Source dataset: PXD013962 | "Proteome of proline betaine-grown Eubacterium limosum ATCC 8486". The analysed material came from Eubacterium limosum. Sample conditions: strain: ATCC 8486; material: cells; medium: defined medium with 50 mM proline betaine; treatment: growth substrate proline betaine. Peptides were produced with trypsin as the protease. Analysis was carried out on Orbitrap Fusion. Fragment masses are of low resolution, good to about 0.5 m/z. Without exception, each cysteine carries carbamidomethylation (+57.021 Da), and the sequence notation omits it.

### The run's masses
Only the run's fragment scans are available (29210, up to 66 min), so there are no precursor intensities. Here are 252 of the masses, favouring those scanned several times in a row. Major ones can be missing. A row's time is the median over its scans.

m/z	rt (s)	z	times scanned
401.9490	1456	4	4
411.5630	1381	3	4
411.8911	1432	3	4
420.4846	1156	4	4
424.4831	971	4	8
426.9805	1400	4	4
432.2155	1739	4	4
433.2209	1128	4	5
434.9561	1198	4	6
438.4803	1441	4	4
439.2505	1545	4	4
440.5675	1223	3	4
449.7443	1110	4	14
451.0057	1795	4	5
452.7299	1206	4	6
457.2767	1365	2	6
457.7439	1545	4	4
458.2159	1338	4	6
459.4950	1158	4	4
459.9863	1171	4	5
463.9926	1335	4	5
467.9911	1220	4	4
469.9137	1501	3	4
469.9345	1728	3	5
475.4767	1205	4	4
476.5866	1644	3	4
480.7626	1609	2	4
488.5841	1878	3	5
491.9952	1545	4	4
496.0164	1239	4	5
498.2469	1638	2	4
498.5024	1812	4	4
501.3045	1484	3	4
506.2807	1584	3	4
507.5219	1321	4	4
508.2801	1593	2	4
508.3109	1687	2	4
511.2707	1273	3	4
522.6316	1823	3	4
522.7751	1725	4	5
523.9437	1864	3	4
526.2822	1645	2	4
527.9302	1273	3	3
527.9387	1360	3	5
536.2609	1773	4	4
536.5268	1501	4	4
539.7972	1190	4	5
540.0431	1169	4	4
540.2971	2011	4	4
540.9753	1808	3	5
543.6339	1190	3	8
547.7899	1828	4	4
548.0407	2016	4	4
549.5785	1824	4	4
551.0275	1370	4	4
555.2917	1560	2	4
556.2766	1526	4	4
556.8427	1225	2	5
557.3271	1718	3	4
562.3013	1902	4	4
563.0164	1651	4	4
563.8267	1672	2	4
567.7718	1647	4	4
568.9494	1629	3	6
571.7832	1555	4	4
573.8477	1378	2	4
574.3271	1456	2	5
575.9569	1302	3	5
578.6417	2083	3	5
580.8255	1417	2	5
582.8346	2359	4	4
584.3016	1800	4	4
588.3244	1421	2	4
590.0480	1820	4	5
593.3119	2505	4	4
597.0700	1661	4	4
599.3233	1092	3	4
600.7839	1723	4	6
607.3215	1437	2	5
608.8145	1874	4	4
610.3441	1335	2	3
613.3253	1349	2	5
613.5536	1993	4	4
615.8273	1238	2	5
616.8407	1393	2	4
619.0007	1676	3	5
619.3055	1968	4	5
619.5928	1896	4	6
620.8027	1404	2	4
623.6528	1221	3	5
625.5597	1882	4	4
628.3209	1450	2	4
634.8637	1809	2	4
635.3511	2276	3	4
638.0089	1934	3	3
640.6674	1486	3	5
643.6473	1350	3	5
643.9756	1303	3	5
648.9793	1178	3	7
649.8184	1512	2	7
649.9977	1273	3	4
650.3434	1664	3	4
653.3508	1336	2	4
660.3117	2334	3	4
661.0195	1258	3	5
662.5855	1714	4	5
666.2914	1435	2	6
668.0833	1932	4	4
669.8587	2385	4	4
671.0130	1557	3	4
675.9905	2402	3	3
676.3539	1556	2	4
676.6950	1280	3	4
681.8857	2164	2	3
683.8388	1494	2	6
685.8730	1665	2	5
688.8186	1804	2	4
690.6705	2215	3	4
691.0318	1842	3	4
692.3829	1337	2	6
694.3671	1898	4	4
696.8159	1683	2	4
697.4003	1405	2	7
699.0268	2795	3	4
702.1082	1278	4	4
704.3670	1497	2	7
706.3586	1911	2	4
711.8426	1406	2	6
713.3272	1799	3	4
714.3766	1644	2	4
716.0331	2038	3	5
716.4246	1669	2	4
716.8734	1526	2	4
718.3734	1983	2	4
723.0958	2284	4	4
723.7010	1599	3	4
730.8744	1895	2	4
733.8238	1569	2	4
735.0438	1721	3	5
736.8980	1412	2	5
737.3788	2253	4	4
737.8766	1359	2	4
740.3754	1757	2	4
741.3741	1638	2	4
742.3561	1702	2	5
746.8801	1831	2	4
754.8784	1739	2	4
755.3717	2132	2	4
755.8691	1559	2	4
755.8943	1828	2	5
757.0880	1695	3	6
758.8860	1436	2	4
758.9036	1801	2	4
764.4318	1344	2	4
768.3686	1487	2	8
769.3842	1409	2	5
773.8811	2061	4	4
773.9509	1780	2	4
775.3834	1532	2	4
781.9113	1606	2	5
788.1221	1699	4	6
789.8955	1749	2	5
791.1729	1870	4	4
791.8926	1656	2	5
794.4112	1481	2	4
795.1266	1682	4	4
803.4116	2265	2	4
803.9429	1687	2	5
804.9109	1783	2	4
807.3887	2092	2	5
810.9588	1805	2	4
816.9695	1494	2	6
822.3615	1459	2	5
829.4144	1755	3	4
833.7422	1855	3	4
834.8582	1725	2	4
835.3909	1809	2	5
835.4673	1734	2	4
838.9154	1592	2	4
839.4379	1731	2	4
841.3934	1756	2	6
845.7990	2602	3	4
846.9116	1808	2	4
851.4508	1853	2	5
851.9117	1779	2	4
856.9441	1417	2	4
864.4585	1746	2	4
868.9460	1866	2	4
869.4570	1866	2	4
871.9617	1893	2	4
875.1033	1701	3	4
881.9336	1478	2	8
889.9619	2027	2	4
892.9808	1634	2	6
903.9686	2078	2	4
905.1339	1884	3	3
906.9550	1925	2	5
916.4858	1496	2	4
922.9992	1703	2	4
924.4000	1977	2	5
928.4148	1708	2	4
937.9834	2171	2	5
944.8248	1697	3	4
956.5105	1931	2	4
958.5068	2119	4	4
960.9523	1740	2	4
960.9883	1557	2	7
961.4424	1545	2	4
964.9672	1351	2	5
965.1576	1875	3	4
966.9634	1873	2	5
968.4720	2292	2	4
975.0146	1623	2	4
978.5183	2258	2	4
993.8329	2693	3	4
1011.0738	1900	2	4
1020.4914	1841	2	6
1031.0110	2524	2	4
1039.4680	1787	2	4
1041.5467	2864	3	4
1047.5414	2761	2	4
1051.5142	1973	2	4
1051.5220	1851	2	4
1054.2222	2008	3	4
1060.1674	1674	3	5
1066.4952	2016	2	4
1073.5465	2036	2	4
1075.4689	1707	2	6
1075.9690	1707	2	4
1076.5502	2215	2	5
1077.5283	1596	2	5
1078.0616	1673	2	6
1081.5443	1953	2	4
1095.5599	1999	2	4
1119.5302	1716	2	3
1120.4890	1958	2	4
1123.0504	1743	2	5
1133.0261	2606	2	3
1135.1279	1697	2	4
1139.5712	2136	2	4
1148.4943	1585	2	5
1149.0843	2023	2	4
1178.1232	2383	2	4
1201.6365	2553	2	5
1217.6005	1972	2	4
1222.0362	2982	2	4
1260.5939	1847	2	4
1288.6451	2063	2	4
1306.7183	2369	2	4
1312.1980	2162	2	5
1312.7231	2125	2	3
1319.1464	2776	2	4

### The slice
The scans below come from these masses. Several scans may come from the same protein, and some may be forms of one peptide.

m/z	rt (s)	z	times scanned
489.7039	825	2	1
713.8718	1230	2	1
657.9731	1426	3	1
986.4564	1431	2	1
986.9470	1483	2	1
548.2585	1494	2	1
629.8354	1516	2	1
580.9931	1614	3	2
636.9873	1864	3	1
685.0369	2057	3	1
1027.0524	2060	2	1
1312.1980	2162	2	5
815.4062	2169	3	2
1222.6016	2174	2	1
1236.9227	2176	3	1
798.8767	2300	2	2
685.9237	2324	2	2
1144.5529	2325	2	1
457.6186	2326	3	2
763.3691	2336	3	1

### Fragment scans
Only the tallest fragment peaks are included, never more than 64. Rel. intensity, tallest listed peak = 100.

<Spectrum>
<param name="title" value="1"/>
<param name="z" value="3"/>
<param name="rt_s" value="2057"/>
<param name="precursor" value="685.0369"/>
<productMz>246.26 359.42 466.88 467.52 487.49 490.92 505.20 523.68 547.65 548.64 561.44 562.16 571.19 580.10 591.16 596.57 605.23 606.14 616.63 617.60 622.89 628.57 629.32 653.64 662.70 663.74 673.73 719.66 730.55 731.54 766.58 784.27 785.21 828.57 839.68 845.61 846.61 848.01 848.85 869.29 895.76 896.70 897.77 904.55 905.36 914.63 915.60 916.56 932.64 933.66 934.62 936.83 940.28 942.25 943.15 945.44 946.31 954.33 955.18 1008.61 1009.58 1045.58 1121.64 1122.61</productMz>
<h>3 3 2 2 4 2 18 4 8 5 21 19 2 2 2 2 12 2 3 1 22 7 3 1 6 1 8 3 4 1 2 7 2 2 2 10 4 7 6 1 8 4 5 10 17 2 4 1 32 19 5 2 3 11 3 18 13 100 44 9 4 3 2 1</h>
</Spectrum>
Potential peptides: {"GIPTHFIELLSDNEQLVK": "very strong"}
From: Phosphoribosylaminoimidazole-succinocarboxamide synthase (purC, A0AAC9QVI7)
Assigned peaks:
y2: 246.26
y3: 359.42
y8++: 466.88
y4: 487.49
b9++: 505.20
y9++: 523.68
b10++: 561.44
y10++: 580.10
b11++: 605.23
y5: 616.63
y5 M+1: 617.60
b12++: 662.70
b13++: 719.66
y6: 730.55
y6 M+1: 731.54
b14++: 784.27
y7: 845.61
y7 M+1: 846.61
b15++: 848.01
b16++: 904.55
y8-NH3: 915.60
y8-NH3 M+1: 916.56
y8: 932.64
y8 M+1: 933.66
y16++: 942.25
b17++: 954.33
b9: 1008.61
b9 M+1: 1009.58
y9: 1045.58
b10: 1121.64
b10 M+1: 1122.61

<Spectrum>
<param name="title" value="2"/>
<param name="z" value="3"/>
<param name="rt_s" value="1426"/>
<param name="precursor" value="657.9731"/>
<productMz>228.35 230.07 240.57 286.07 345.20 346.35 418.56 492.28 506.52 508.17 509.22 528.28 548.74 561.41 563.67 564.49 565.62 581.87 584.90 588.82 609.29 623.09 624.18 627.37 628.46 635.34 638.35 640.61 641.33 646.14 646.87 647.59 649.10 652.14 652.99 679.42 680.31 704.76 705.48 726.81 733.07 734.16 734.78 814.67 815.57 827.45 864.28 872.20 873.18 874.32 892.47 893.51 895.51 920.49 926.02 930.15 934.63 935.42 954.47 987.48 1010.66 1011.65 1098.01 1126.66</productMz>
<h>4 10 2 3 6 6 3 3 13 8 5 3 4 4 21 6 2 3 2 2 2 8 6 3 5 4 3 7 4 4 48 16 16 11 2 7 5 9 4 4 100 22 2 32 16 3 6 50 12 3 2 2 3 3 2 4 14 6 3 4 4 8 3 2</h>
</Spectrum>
Potential peptides: {"NDDYGDPVINDNHATALK": "strong"}
From: Phosphoribosylaminoimidazole-succinocarboxamide synthase (purC, A0AAC9QVI7)
Assigned peaks:
b2: 230.07
b3: 345.20
y9++: 492.28
b4: 508.17
y6: 640.61
y12++: 646.87
precursor-H2O+++: 652.14
y13++: 704.76
y14++: 733.07
y15++: 814.67
y16++: 872.20

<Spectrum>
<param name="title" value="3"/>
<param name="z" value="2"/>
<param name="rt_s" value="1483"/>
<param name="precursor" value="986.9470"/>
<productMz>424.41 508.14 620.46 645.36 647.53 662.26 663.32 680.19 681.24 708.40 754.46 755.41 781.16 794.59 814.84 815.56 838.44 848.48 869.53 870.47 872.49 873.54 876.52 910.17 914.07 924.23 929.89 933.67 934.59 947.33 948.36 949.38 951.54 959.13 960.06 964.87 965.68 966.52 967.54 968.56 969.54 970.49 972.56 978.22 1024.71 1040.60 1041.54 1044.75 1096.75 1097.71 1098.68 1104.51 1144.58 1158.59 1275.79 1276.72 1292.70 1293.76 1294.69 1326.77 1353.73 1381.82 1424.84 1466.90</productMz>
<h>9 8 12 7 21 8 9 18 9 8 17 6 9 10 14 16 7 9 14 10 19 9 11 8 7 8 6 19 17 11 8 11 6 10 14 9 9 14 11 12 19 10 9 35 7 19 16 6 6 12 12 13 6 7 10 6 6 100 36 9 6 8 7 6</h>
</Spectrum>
Potential peptides: {"NDDYGDPVIN(deam)DNHATALK": "strong", "NDDYGDPVINDN(deam)HATALK": "very weak"}
From: Phosphoribosylaminoimidazole-succinocarboxamide synthase (purC, A0AAC9QVI7)
Assigned peaks, assuming the first:
b4: 508.14
y12++: 647.53
b6-H2O: 662.26
b6-NH3: 663.32
b6: 680.19
b6 M+1: 681.24
y7: 754.46
y7 M+1: 755.41
a8 or b16-H2O++: 848.48
y8: 869.53
y16++: 872.49
b8: 876.52
b17++: 914.07
y17++: 929.89
y9-H2O: 966.52
precursor-H2O++: 978.22
y10: 1097.71
b10: 1104.51
y12: 1293.76
y12 M+1: 1294.69

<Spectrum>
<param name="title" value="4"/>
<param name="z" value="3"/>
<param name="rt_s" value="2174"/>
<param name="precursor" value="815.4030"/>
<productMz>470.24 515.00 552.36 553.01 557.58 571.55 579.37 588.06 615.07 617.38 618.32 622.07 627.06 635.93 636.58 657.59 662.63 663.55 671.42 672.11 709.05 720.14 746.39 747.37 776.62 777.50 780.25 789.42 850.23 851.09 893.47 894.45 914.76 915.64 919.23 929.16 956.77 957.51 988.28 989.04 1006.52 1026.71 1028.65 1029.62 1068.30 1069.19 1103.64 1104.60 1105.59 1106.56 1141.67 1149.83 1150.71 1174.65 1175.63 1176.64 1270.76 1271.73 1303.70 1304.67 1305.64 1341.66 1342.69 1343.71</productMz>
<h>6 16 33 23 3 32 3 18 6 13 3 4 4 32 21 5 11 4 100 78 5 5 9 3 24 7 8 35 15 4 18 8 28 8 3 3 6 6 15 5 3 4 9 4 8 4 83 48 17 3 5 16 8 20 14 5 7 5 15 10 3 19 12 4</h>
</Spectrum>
Potential peptides: {"RLPFEEGQALEAPIFEFCYK": "very strong"}
From: Phosphoribosylaminoimidazole-succinocarboxamide synthase (purC, A0AAC9QVI7)
Assigned peaks:
y3: 470.24
b9++: 515.00
y8++: 552.36
b10++: 571.55
y9++: 588.06
y4: 617.38
y4 M+1: 618.32
b11++: 635.93
b12-H2O++: 662.63
b12++: 671.42
y11++: 709.05
b13++: 720.14
y5: 746.39
y5 M+1: 747.37
b14++: 776.62
b15++: 850.23
y6: 893.47
y6 M+1: 894.45
b16++: 914.76
b8: 957.51
b17++: 988.28
y7: 1006.52
b9: 1028.65
b9 M+1: 1029.62
b18++: 1068.30
y8: 1103.64
y8 M+1: 1104.60
b10: 1141.67
b19++: 1149.83
y9: 1174.65
y9 M+1: 1175.63
b11: 1270.76
b11 M+1: 1271.73
y10: 1303.70
y10 M+1: 1304.67
b12: 1341.66
b12 M+1: 1342.69

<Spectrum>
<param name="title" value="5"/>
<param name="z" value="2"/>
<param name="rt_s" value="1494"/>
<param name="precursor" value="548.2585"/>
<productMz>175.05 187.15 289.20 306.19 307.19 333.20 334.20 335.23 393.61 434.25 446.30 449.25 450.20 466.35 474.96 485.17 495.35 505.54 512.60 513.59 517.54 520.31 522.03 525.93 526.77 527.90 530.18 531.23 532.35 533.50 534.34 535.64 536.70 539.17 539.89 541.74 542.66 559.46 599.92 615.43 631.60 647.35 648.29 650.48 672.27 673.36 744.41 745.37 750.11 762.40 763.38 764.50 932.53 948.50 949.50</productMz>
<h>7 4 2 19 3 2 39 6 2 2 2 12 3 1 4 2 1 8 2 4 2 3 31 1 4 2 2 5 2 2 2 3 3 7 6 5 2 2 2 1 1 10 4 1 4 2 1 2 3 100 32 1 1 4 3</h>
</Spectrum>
Potential peptides: {"FWDVNTGEK": "very strong"}
From: Phosphoribosylaminoimidazole-succinocarboxamide synthase (purC, A0AAC9QVI7)
Assigned peaks:
a2: 306.19
y3: 333.20
b2: 334.20
y4: 434.25
b3: 449.25
b3 M+1: 450.20
y8++: 474.96
a4: 520.31
y6: 647.35
y6 M+1: 648.29
y7: 762.40
y8: 948.50

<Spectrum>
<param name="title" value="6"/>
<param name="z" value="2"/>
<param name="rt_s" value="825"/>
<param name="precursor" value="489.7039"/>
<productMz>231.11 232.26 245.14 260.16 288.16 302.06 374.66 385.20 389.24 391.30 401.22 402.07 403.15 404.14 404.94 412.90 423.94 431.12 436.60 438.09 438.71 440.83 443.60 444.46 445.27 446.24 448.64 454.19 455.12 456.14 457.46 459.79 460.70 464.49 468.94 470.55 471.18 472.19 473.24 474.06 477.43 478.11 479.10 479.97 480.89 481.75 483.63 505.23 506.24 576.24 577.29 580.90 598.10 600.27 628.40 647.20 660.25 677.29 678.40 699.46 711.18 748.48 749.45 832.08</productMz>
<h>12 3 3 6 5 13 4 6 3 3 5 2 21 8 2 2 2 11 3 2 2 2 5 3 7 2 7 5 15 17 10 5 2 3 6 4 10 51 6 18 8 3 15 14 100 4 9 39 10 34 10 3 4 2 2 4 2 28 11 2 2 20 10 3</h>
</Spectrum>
Potential peptides: {"DDATAGN(deam)GEK": "strong"}
From: Phosphoribosylaminoimidazole-succinocarboxamide synthase (purC, A0AAC9QVI7)
Assigned peaks:
b2: 231.11
b3: 302.06
b4-H2O: 385.20
b4: 403.15
b4 M+1: 404.14
y4-NH3: 431.12
b5-H2O: 456.14
b5: 474.06
precursor-H2O++: 480.89
y5: 505.23
y5 M+1: 506.24
y6: 576.24
y6 M+1: 577.29
y7-NH3: 660.25
y7: 677.29
y7 M+1: 678.40
y8: 748.48
y8 M+1: 749.45

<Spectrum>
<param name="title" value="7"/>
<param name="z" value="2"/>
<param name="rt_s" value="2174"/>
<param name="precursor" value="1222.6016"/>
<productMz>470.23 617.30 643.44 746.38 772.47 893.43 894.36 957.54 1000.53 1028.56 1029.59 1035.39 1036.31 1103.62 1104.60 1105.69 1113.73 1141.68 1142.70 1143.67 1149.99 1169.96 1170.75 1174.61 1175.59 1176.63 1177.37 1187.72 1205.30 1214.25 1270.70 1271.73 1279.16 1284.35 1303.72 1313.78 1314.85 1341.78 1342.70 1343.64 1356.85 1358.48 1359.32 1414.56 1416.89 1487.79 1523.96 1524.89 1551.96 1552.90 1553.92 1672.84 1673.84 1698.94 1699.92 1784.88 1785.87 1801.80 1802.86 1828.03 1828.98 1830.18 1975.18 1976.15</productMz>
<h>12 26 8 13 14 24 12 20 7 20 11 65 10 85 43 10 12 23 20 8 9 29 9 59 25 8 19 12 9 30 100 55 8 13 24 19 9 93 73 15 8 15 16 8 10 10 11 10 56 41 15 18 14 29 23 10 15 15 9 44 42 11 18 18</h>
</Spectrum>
The same neutral mass as scan 4, in a different charge state and at about the same time. Shared peaks include that scan's b12, y3, y4, y5, y6, y8, y9 and y10.
Potential peptides: {"RLPFEEGQALEAPIFEFCYK": "very strong"}
From: Phosphoribosylaminoimidazole-succinocarboxamide synthase (purC, A0AAC9QVI7)
Assigned peaks:
y3: 470.23
y4: 617.30
b5: 643.44
y5: 746.38
b6: 772.47
y6: 893.43
y6 M+1: 894.36
b8: 957.54
a9: 1000.53
b9: 1028.56
b9 M+1: 1029.59
y8: 1103.62
y8 M+1: 1104.60
b10: 1141.68
b10 M+1: 1142.70
y9: 1174.61
y9 M+1: 1175.59
b11: 1270.70
b11 M+1: 1271.73
y10: 1303.72
a12: 1313.78
b12: 1341.78
b12 M+1: 1342.70
y11: 1416.89
y12: 1487.79
b14: 1551.96
b14 M+1: 1552.90
y14: 1672.84
y14 M+1: 1673.84
b15: 1698.94
b15 M+1: 1699.92
y15-NH3: 1784.88
y15: 1801.80
y15 M+1: 1802.86
b16: 1828.03
b16 M+1: 1828.98
b17: 1975.18
b17 M+1: 1976.15

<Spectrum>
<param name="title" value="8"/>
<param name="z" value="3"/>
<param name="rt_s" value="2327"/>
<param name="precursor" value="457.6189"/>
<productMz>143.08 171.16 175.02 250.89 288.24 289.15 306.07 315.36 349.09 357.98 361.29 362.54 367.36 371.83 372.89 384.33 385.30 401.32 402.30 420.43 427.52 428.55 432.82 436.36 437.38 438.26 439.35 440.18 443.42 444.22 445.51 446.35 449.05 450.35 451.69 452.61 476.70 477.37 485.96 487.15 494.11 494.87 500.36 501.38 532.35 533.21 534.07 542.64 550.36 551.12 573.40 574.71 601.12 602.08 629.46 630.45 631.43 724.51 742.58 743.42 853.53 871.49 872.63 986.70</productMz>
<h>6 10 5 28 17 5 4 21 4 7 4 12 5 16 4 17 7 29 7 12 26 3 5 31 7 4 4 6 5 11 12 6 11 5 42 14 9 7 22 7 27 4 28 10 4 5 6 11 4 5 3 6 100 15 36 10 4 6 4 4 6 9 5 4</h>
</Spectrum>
Potential peptides: {"AVTIFPLEVIIR": "very strong"}
From: Phosphoribosylaminoimidazole-succinocarboxamide synthase (purC, A0AAC9QVI7)
Assigned peaks:
a2: 143.08
b2: 171.16
y4++: 250.89
y2: 288.24
b6++ or y5++: 315.36
b4-H2O: 367.36
y6++ or b7++: 371.83
y3-NH3: 384.33
y3: 401.32
y3 M+1: 402.30
y7++: 420.43
b8-H2O++: 427.52
b8++: 436.36
precursor-H2O+++: 451.69
b9++: 485.96
y8++: 494.11
y4: 500.36
y4 M+1: 501.38
b5: 532.35
b10++: 542.64
y9++: 550.36
y10++: 601.12
y5: 629.46
y5 M+1: 630.45
b8-H2O: 853.53
b8: 871.49
b8 M+1: 872.63
y8: 986.70

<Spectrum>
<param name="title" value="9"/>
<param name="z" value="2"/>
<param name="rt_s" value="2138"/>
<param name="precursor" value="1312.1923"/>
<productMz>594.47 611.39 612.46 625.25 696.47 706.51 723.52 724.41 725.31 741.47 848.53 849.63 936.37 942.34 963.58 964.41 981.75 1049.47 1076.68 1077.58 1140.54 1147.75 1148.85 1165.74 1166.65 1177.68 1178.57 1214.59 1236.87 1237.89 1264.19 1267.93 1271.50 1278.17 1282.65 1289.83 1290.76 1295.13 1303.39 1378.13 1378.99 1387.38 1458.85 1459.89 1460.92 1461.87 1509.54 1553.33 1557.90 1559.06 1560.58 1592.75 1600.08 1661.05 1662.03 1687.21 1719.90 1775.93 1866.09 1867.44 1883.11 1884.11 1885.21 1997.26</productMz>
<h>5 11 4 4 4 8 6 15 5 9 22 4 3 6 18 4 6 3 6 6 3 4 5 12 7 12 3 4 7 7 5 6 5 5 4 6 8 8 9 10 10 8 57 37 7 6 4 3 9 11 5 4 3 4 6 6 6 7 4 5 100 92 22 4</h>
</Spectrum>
Potential peptides: no reliable match

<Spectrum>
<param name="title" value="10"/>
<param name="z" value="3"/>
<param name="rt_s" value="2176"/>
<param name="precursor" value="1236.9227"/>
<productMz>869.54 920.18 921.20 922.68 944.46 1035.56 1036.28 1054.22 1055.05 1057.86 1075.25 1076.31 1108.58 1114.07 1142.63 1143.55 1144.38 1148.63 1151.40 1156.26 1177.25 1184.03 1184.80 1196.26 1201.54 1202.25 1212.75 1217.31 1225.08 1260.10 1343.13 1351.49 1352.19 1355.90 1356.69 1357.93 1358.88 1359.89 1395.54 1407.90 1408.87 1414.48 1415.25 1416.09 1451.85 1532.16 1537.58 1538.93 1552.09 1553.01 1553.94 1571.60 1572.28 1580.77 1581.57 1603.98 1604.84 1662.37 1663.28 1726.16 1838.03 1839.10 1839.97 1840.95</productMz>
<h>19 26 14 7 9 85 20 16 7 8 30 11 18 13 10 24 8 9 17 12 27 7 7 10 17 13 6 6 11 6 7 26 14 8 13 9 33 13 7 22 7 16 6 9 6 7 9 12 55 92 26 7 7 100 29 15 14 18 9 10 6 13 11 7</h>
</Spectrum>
Potential peptides: {"EQGAYPTFLGYQGFPNSICASVNEEVVHGIPGNR via the M+1 peak": "weak", "EQGAYPTFLGYQ(deam)GFPNSICASVNEEVVHGIPGNR": "very weak", "EQGAYPTFLGYQGFPN(deam)SICASVNEEVVHGIPGNR": "very weak", "EQGAYPTFLGYQGFPNSICASVN(deam)EEVVHGIPGNR": "very weak"}
From: Methionine aminopeptidase (map, A0AAC9QT90), if the peptide is right
Assigned peaks, assuming the first:
y16++: 869.54
y29+++: 1054.22
y20++: 1075.25
y30+++: 1108.58
y21++: 1148.63
y22++: 1177.25
y25++: 1351.49
b13-NH3: 1395.54
y26++: 1407.90
y28++: 1532.16
y29++: 1580.77
y32++: 1726.16

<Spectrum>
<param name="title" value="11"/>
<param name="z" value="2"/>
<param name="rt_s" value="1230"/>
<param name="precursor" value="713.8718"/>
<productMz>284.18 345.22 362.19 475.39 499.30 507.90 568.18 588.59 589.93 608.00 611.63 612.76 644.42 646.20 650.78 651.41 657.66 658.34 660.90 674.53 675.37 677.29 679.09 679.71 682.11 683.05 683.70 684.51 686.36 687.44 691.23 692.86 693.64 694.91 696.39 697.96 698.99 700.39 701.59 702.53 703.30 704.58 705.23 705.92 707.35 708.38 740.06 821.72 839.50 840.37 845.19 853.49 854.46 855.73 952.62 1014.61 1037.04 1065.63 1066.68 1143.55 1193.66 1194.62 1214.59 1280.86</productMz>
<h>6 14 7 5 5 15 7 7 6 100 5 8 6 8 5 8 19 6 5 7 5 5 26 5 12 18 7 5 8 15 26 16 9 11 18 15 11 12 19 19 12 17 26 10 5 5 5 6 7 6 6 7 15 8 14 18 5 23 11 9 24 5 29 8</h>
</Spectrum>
Potential peptides: {"IVAECHELIQSK": "very strong"}
From: Methionine aminopeptidase (map, A0AAC9QT90)
Assigned peaks:
b3: 284.18
y3-NH3: 345.22
y3: 362.19
y4: 475.39
y8++: 507.90
y10++: 608.00
y11++: 657.66
y6-NH3: 700.39
precursor-H2O++: 705.23
b7: 839.50
y7: 854.46
b8: 952.62
y8: 1014.61
b9: 1065.63
b9 M+1: 1066.68
y9: 1143.55
b10: 1193.66
b10 M+1: 1194.62
y10: 1214.59

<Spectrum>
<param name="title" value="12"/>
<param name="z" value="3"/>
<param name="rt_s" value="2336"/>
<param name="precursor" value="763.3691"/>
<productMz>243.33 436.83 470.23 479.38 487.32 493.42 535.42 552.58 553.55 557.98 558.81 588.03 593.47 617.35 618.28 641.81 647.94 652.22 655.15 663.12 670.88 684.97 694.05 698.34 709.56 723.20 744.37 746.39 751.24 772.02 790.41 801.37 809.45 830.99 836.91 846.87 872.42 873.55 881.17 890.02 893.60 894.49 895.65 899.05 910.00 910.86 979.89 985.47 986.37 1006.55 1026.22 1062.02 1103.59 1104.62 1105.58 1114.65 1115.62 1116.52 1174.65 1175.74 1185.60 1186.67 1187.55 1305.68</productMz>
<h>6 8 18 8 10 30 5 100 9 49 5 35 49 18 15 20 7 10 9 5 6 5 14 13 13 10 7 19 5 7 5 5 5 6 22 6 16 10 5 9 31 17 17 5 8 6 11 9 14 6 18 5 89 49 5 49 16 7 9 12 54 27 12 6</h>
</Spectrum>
Compared with scan 4, this peptide measures about 156.10 Da lighter. Shared peaks include scan 4's y4, y5, y6, y7, y8, y8++, y9 and y9++. Shifted by that mass, divided by the ion's charge: that scan's b8 to 801.37 (b7 here), b9 to 872.42 (b8 here), b9++ to 436.83 (b8++ here), b10 to 985.47 (b9 here), b10++ to 493.42 (b9++ here).
Potential peptides: {"LPFEEGQALEAPIFEFCYK": "very strong"}
From: Phosphoribosylaminoimidazole-succinocarboxamide synthase (purC, A0AAC9QVI7)
Assigned peaks:
b8++: 436.83
y3: 470.23
b4: 487.32
b9++: 493.42
y8++: 552.58
b10++: 557.98
y9++: 588.03
b11++: 593.47
y4: 617.35
b12++: 641.81
y10++: 652.22
b13++: 698.34
y12++: 744.37
y5: 746.39
b14++: 772.02
b7: 801.37
y14++ or b15++: 836.91
b8: 872.42
b8 M+1: 873.55
y6: 893.60
y6 M+1: 894.49
b16++: 910.00
b9: 985.47
y7: 1006.55
y8: 1103.59
y8 M+1: 1104.62
b10: 1114.65
b10 M+1: 1115.62
y9: 1174.65
b11: 1185.60
b11 M+1: 1186.67

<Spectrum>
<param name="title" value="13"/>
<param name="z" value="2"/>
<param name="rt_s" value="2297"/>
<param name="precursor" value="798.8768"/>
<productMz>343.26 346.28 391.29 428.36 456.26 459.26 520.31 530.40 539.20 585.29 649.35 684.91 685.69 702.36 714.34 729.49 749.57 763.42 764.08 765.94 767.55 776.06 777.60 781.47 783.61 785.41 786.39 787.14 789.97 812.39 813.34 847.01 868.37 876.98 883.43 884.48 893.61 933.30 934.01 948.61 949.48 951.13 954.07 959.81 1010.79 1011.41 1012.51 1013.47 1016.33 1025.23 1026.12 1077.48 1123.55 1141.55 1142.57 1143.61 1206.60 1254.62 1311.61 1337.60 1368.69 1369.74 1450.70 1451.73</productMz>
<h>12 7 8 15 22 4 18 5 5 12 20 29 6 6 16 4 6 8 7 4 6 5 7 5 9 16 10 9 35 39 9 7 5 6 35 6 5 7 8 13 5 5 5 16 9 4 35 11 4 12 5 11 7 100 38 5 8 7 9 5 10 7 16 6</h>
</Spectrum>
Potential peptides: {"DLGGIEEAYEEMLK": "very strong"}
From: Phosphoribosylaminoimidazole-succinocarboxamide synthase (purC, A0AAC9QVI7)
Assigned peaks:
b4: 343.26
y3: 391.29
a5: 428.36
b5: 456.26
y4: 520.31
b6: 585.29
y5: 649.35
y12++: 684.91
b7: 714.34
b8: 785.41
b8 M+1: 786.39
precursor-H2O++: 789.97
y6: 812.39
y6 M+1: 813.34
y7: 883.43
y7 M+1: 884.48
y8: 1012.51
y8 M+1: 1013.47
b10: 1077.48
y9-H2O: 1123.55
y9: 1141.55
y9 M+1: 1142.57
b11: 1206.60
y10: 1254.62
y11: 1311.61
b12: 1337.60
y12: 1368.69
y12 M+1: 1369.74
b13: 1450.70
b13 M+1: 1451.73

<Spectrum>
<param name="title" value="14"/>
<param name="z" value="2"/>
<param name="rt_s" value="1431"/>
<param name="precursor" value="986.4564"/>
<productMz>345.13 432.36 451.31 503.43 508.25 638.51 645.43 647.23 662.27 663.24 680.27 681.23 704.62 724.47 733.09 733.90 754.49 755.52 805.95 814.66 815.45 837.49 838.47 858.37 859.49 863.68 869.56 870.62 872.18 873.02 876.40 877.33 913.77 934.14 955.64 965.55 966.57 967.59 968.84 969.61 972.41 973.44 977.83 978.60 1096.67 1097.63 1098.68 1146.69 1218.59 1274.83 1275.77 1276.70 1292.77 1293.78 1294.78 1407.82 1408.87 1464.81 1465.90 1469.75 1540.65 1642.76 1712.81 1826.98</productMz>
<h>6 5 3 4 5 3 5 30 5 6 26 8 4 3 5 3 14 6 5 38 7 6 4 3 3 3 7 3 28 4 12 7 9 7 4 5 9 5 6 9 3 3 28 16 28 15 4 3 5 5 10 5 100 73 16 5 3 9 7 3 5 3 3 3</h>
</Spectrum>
The same neutral mass as scan 2, in a different charge state and at about the same time. The peaks in common include that scan's b3, b4, y12++, y13++, y14++, y15++ and y16++.
Potential peptides: {"NDDYGDPVINDNHATALK": "very strong"}
From: Phosphoribosylaminoimidazole-succinocarboxamide synthase (purC, A0AAC9QVI7)
Assigned peaks:
b3: 345.13
y4: 432.36
y5: 503.43
b4: 508.25
y12++: 647.23
b6-H2O: 662.27
b6-NH3: 663.24
b6: 680.27
b6 M+1: 681.23
y13++: 704.62
y14++: 733.09
y7: 754.49
y7 M+1: 755.52
y15++: 814.66
b8-H2O: 858.37
b8-NH3: 859.49
y8: 869.56
y8 M+1: 870.62
y16++: 872.18
b8: 876.40
b8 M+1: 877.33
b17++: 913.77
y9-H2O: 965.55
y9-NH3: 966.57
y9-NH3 M+1: 967.59
b9-NH3: 972.41
precursor-H2O++: 977.83
y10: 1096.67
y10 M+1: 1097.63
b11: 1218.59
y12-H2O: 1274.83
y12-NH3: 1275.77
y12-NH3 M+1: 1276.70
y12: 1292.77
y12 M+1: 1293.78
y13: 1407.82
y13 M+1: 1408.87
y14: 1464.81
y14 M+1: 1465.90
b13: 1469.75
b14: 1540.65
b16: 1712.81

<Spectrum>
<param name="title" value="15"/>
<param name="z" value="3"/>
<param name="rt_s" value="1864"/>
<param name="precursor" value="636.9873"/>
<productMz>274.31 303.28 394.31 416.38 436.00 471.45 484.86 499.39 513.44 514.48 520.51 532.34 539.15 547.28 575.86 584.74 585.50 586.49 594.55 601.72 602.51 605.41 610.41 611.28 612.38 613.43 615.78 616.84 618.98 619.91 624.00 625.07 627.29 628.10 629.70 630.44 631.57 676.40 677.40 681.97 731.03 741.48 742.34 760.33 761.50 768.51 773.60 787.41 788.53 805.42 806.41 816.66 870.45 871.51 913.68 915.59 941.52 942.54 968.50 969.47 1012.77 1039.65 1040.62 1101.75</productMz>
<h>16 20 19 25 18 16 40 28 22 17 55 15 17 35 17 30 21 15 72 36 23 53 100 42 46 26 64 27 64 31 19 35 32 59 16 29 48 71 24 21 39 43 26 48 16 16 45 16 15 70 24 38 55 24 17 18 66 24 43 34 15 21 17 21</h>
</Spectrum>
Potential peptides: {"RDLGGIEEAYEEMLKR": "very strong"}
From: Phosphoribosylaminoimidazole-succinocarboxamide synthase (purC, A0AAC9QVI7)
Assigned peaks:
y4++: 274.31
y2: 303.28
y3: 416.38
b8++: 436.00
b9++: 471.45
y7++: 484.86
b5: 499.39
y8++: 520.51
y4: 547.28
y9-H2O++: 575.86
y9++: 584.74
b6: 612.38
y5: 676.40
y5 M+1: 677.40
b12++: 681.97
b7: 741.48
b7 M+1: 742.34
y6-H2O: 787.41
y6: 805.42
y6 M+1: 806.41
b8: 870.45
b8 M+1: 871.51
b9: 941.52
b9 M+1: 942.54
y7: 968.50
y8: 1039.65
y8 M+1: 1040.62

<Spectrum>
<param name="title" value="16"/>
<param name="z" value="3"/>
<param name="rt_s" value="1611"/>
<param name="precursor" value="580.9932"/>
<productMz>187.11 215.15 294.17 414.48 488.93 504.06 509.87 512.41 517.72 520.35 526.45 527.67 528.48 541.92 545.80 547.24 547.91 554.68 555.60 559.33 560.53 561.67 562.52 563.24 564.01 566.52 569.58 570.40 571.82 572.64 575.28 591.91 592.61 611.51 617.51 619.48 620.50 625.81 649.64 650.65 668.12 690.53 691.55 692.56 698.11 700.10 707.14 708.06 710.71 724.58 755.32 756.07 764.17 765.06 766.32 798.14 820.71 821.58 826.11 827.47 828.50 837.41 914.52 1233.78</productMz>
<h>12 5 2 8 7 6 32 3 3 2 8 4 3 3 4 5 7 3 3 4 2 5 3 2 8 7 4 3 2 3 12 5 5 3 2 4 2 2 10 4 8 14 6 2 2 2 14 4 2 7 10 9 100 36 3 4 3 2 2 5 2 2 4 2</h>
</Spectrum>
Potential peptides: {"TLNDDKNIHAVLIFK": "strong", "VLLSDSSKFGRVSFAK": "very weak"}
Assigned peaks, assuming the first:
a2: 187.11
b2: 215.15
y2: 294.17
y7++: 414.48
y13+++: 509.87
y4: 520.35
b5: 559.33
precursor-H2O+++: 575.28
y10++: 591.91
b11++: 611.51
y5: 619.48
y5 M+1: 620.50
y11++: 649.64
b12++: 668.12
y6: 690.53
y6 M+1: 691.55
y12++: 707.14
b13++: 724.58
y13-H2O++ or y13-NH3++: 755.32
y13++: 764.17
b14++: 798.14
y14++: 820.71
y7: 827.47
y7 M+1: 828.50
b8: 914.52

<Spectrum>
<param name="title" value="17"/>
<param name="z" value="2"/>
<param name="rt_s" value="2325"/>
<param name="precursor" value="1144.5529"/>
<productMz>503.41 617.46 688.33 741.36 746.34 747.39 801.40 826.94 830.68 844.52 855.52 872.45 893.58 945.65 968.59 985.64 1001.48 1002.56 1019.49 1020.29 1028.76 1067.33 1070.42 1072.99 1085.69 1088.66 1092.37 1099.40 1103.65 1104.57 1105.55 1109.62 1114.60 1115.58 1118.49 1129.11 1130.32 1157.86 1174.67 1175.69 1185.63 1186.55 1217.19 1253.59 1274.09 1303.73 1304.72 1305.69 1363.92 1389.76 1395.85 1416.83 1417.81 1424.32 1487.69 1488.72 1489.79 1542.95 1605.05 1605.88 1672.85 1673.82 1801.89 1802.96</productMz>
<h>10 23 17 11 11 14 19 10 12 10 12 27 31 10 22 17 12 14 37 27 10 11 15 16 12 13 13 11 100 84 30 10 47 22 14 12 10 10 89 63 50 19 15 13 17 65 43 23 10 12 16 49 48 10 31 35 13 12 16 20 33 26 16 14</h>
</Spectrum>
Same neutral mass as scan 12, at another charge and at about the same time. Shared peaks include scan 12's b9, b10, b11, y4, y5, y6, y8 and y9.
Potential peptides: {"LPFEEGQALEAPIFEFCYK": "very strong"}
From: Phosphoribosylaminoimidazole-succinocarboxamide synthase (purC, A0AAC9QVI7)
Assigned peaks:
y4: 617.46
y5: 746.34
b7: 801.40
a8: 844.52
b8-NH3: 855.52
b8: 872.45
y6: 893.58
b9-NH3: 968.59
b9: 985.64
y8-H2O: 1085.69
y8: 1103.65
y8 M+1: 1104.57
b10: 1114.60
b10 M+1: 1115.58
y9: 1174.67
y9 M+1: 1175.69
b11: 1185.63
b11 M+1: 1186.55
y10: 1303.73
y10 M+1: 1304.72
b13: 1395.85
y11: 1416.83
y11 M+1: 1417.81
y12: 1487.69
y12 M+1: 1488.72
b14: 1542.95
y14: 1672.85
y14 M+1: 1673.82
y15: 1801.89
y15 M+1: 1802.96

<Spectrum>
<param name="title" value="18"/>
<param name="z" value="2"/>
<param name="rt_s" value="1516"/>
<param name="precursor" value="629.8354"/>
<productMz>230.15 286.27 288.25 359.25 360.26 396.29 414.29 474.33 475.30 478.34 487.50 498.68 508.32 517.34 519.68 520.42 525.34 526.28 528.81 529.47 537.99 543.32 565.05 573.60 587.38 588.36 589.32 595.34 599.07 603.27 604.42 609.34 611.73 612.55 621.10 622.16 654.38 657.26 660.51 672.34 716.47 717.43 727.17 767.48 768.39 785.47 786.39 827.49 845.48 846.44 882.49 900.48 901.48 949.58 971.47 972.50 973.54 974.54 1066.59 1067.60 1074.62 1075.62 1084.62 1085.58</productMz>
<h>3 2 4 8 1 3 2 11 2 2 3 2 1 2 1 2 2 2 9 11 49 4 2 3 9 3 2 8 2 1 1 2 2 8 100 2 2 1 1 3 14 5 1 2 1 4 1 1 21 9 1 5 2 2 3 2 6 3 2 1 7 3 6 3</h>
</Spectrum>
Potential peptides: {"LATQEELDAIR": "very strong"}
From: Phosphoribosylaminoimidazole-succinocarboxamide synthase (purC, A0AAC9QVI7)
Assigned peaks:
b3: 286.27
y2: 288.25
y3: 359.25
y3 M+1: 360.26
b4-H2O: 396.29
y4: 474.33
y4 M+1: 475.30
y8++: 487.50
y9-H2O++: 528.81
y9++: 537.99
b5: 543.32
y5: 587.38
y5 M+1: 588.36
precursor-H2O++: 621.10
b6-H2O: 654.38
b6: 672.34
y6: 716.47
y6 M+1: 717.43
b7-H2O: 767.48
b7: 785.47
b7 M+1: 786.39
y7: 845.48
y7 M+1: 846.44
b8: 900.48
b8 M+1: 901.48
b9: 971.47
b9 M+1: 972.50
y8: 973.54
y8 M+1: 974.54
y9: 1074.62
y9 M+1: 1075.62
b10: 1084.62
b10 M+1: 1085.58

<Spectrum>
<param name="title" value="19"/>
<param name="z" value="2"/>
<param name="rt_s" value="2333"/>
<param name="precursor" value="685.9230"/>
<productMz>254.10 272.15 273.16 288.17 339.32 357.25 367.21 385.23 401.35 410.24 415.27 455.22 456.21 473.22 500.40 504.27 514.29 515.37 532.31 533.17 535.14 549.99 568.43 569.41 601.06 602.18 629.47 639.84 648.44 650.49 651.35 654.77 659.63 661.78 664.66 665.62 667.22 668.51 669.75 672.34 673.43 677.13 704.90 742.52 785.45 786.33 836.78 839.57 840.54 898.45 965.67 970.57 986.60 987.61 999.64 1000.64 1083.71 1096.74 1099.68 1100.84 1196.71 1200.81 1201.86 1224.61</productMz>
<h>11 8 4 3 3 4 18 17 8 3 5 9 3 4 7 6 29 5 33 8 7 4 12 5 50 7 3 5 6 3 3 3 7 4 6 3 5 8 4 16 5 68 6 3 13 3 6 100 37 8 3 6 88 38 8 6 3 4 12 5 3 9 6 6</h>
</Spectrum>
The same neutral mass as scan 8, in a different charge state and at about the same time. Shared peaks include scan 8's b5, y2, y3, y4, y8 and y10++.
Potential peptides: {"AVTIFPLEVIIR": "very strong"}
From: Phosphoribosylaminoimidazole-succinocarboxamide synthase (purC, A0AAC9QVI7)
Assigned peaks:
b3-H2O: 254.10
b3: 272.15
y2: 288.17
a4: 357.25
b4-H2O: 367.21
b4: 385.23
y3: 401.35
y4: 500.40
a5: 504.27
b5-H2O: 514.29
b5-H2O M+1: 515.37
b5: 532.31
b5 M+1: 533.17
y10++: 601.06
y11++: 650.49
precursor-H2O++: 677.13
y7: 839.57
y7 M+1: 840.54
b9: 970.57
y8: 986.60
y8 M+1: 987.61
b10: 1083.71
y9: 1099.68
y9 M+1: 1100.84
b11: 1196.71
y10: 1200.81
y10 M+1: 1201.86

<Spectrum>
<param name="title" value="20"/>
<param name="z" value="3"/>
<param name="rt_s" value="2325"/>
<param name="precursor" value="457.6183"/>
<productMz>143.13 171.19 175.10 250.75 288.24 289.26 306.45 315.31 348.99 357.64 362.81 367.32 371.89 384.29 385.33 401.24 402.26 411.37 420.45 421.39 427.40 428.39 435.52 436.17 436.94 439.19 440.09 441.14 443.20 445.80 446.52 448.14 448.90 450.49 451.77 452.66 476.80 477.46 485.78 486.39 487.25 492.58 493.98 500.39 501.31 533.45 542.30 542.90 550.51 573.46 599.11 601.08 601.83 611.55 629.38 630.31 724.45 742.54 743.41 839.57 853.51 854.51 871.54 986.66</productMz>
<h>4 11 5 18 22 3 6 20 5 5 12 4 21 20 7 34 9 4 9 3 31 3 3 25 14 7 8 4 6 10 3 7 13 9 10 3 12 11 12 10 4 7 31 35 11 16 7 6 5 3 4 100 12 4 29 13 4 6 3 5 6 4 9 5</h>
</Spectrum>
The same neutral mass as scan 19, at another charge and at about the same time. The peaks in common include that scan's y2, y3, y4, y7, y8 and y10++.
Potential peptides: {"AVTIFPLEVIIR": "very strong"}
From: Phosphoribosylaminoimidazole-succinocarboxamide synthase (purC, A0AAC9QVI7)
Assigned peaks:
a2: 143.13
b2: 171.19
y1: 175.10
y4++: 250.75
y2: 288.24
b6++ or y5++: 315.31
b7-H2O++ or y6-H2O++: 362.81
b4-H2O: 367.32
y6++ or b7++: 371.89
y3-NH3: 384.29
y3: 401.24
y3 M+1: 402.26
y7++: 420.45
b8-H2O++: 427.40
b8++: 436.17
precursor-H2O+++: 451.77
b9-H2O++: 476.80
b9++: 485.78
y8++: 493.98
y4: 500.39
y4 M+1: 501.31
b10-H2O++: 533.45
b10++: 542.30
y9++: 550.51
y10++: 601.08
y5 or b6: 629.38
y7: 839.57
b8-H2O: 853.51
b8-H2O M+1: 854.51
b8: 871.54
y8: 986.66

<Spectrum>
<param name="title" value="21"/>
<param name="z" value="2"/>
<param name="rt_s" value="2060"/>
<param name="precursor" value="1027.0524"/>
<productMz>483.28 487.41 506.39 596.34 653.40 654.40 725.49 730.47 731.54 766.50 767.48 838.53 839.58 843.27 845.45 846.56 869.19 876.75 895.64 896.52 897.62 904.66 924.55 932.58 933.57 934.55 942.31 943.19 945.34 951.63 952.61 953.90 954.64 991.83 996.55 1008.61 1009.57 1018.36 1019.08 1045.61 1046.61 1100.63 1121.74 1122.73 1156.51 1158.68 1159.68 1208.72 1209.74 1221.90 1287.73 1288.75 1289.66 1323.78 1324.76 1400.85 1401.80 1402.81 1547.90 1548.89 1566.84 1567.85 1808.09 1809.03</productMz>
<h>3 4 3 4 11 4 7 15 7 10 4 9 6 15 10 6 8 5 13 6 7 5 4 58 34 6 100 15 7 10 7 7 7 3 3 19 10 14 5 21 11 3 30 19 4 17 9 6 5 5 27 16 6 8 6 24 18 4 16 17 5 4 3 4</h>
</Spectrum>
Same neutral mass as scan 1, at another charge and at about the same time. The peaks in common include that scan's b9, b10, y4, y6, y7, y8, y9 and y16++.
Potential peptides: {"GIPTHFIELLSDNEQLVK": "very strong"}
From: Phosphoribosylaminoimidazole-succinocarboxamide synthase (purC, A0AAC9QVI7)
Assigned peaks:
y4: 487.41
b5: 506.39
b6: 653.40
b6 M+1: 654.40
y6: 730.47
y6 M+1: 731.54
b7: 766.50
b7 M+1: 767.48
y14++: 843.27
y7: 845.45
y7 M+1: 846.56
b8: 895.64
b8 M+1: 896.52
y8: 932.58
y8 M+1: 933.57
y16++: 942.31
b9: 1008.61
b9 M+1: 1009.57
precursor-H2O++: 1018.36
y9: 1045.61
y9 M+1: 1046.61
b10: 1121.74
b10 M+1: 1122.73
y10: 1158.68
y10 M+1: 1159.68
b11: 1208.72
b11 M+1: 1209.74
y11: 1287.73
y11 M+1: 1288.75
b12: 1323.78
b12 M+1: 1324.76
y12: 1400.85
y12 M+1: 1401.80
y13: 1547.90
b14-H2O: 1548.89
b14: 1566.84
b14 M+1: 1567.85
b16: 1808.09
b16 M+1: 1809.03

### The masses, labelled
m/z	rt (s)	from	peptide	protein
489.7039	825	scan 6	DDATAGN(deam)GEK	purC
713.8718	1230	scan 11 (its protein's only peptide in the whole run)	IVAECHELIQSK	map (rests on one peptide)
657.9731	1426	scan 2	NDDYGDPVINDNHATALK	purC
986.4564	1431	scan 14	NDDYGDPVINDNHATALK	purC
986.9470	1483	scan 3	NDDYGDPVIN(deam)DNHATALK (site uncertain)	purC
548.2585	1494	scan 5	FWDVNTGEK	purC
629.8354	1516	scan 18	LATQEELDAIR	purC
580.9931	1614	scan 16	TLNDDKNIHAVLIFK	-
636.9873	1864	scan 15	RDLGGIEEAYEEMLKR	purC
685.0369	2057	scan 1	GIPTHFIELLSDNEQLVK	purC
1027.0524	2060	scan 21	GIPTHFIELLSDNEQLVK	purC
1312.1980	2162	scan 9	unassigned	-
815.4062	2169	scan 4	RLPFEEGQALEAPIFEFCYK	purC
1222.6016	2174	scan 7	RLPFEEGQALEAPIFEFCYK	purC
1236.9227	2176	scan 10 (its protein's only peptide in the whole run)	EQGAYPTFLGYQGFPNSICASVNEEVVHGIPGNR via the M+1 peak (uncertain)	map, if the peptide is right (rests on one peptide)
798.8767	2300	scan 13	DLGGIEEAYEEMLK	purC
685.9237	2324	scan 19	AVTIFPLEVIIR	purC
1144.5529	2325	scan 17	LPFEEGQALEAPIFEFCYK	purC
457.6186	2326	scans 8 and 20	AVTIFPLEVIIR	purC
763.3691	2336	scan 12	LPFEEGQALEAPIFEFCYK	purC

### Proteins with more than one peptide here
- Scans 1, 2, 3, 4, 5, 6, 7, 8, 12, 13, 14, 15, 17, 18, 19, 20 and 21: 10 peptides of Phosphoribosylaminoimidazole-succinocarboxamide synthase (purC, A0AAC9QVI7). These scans cover residues 30-39, 65-94, 104-152, 201-209 and 217-232 of its 235 residues.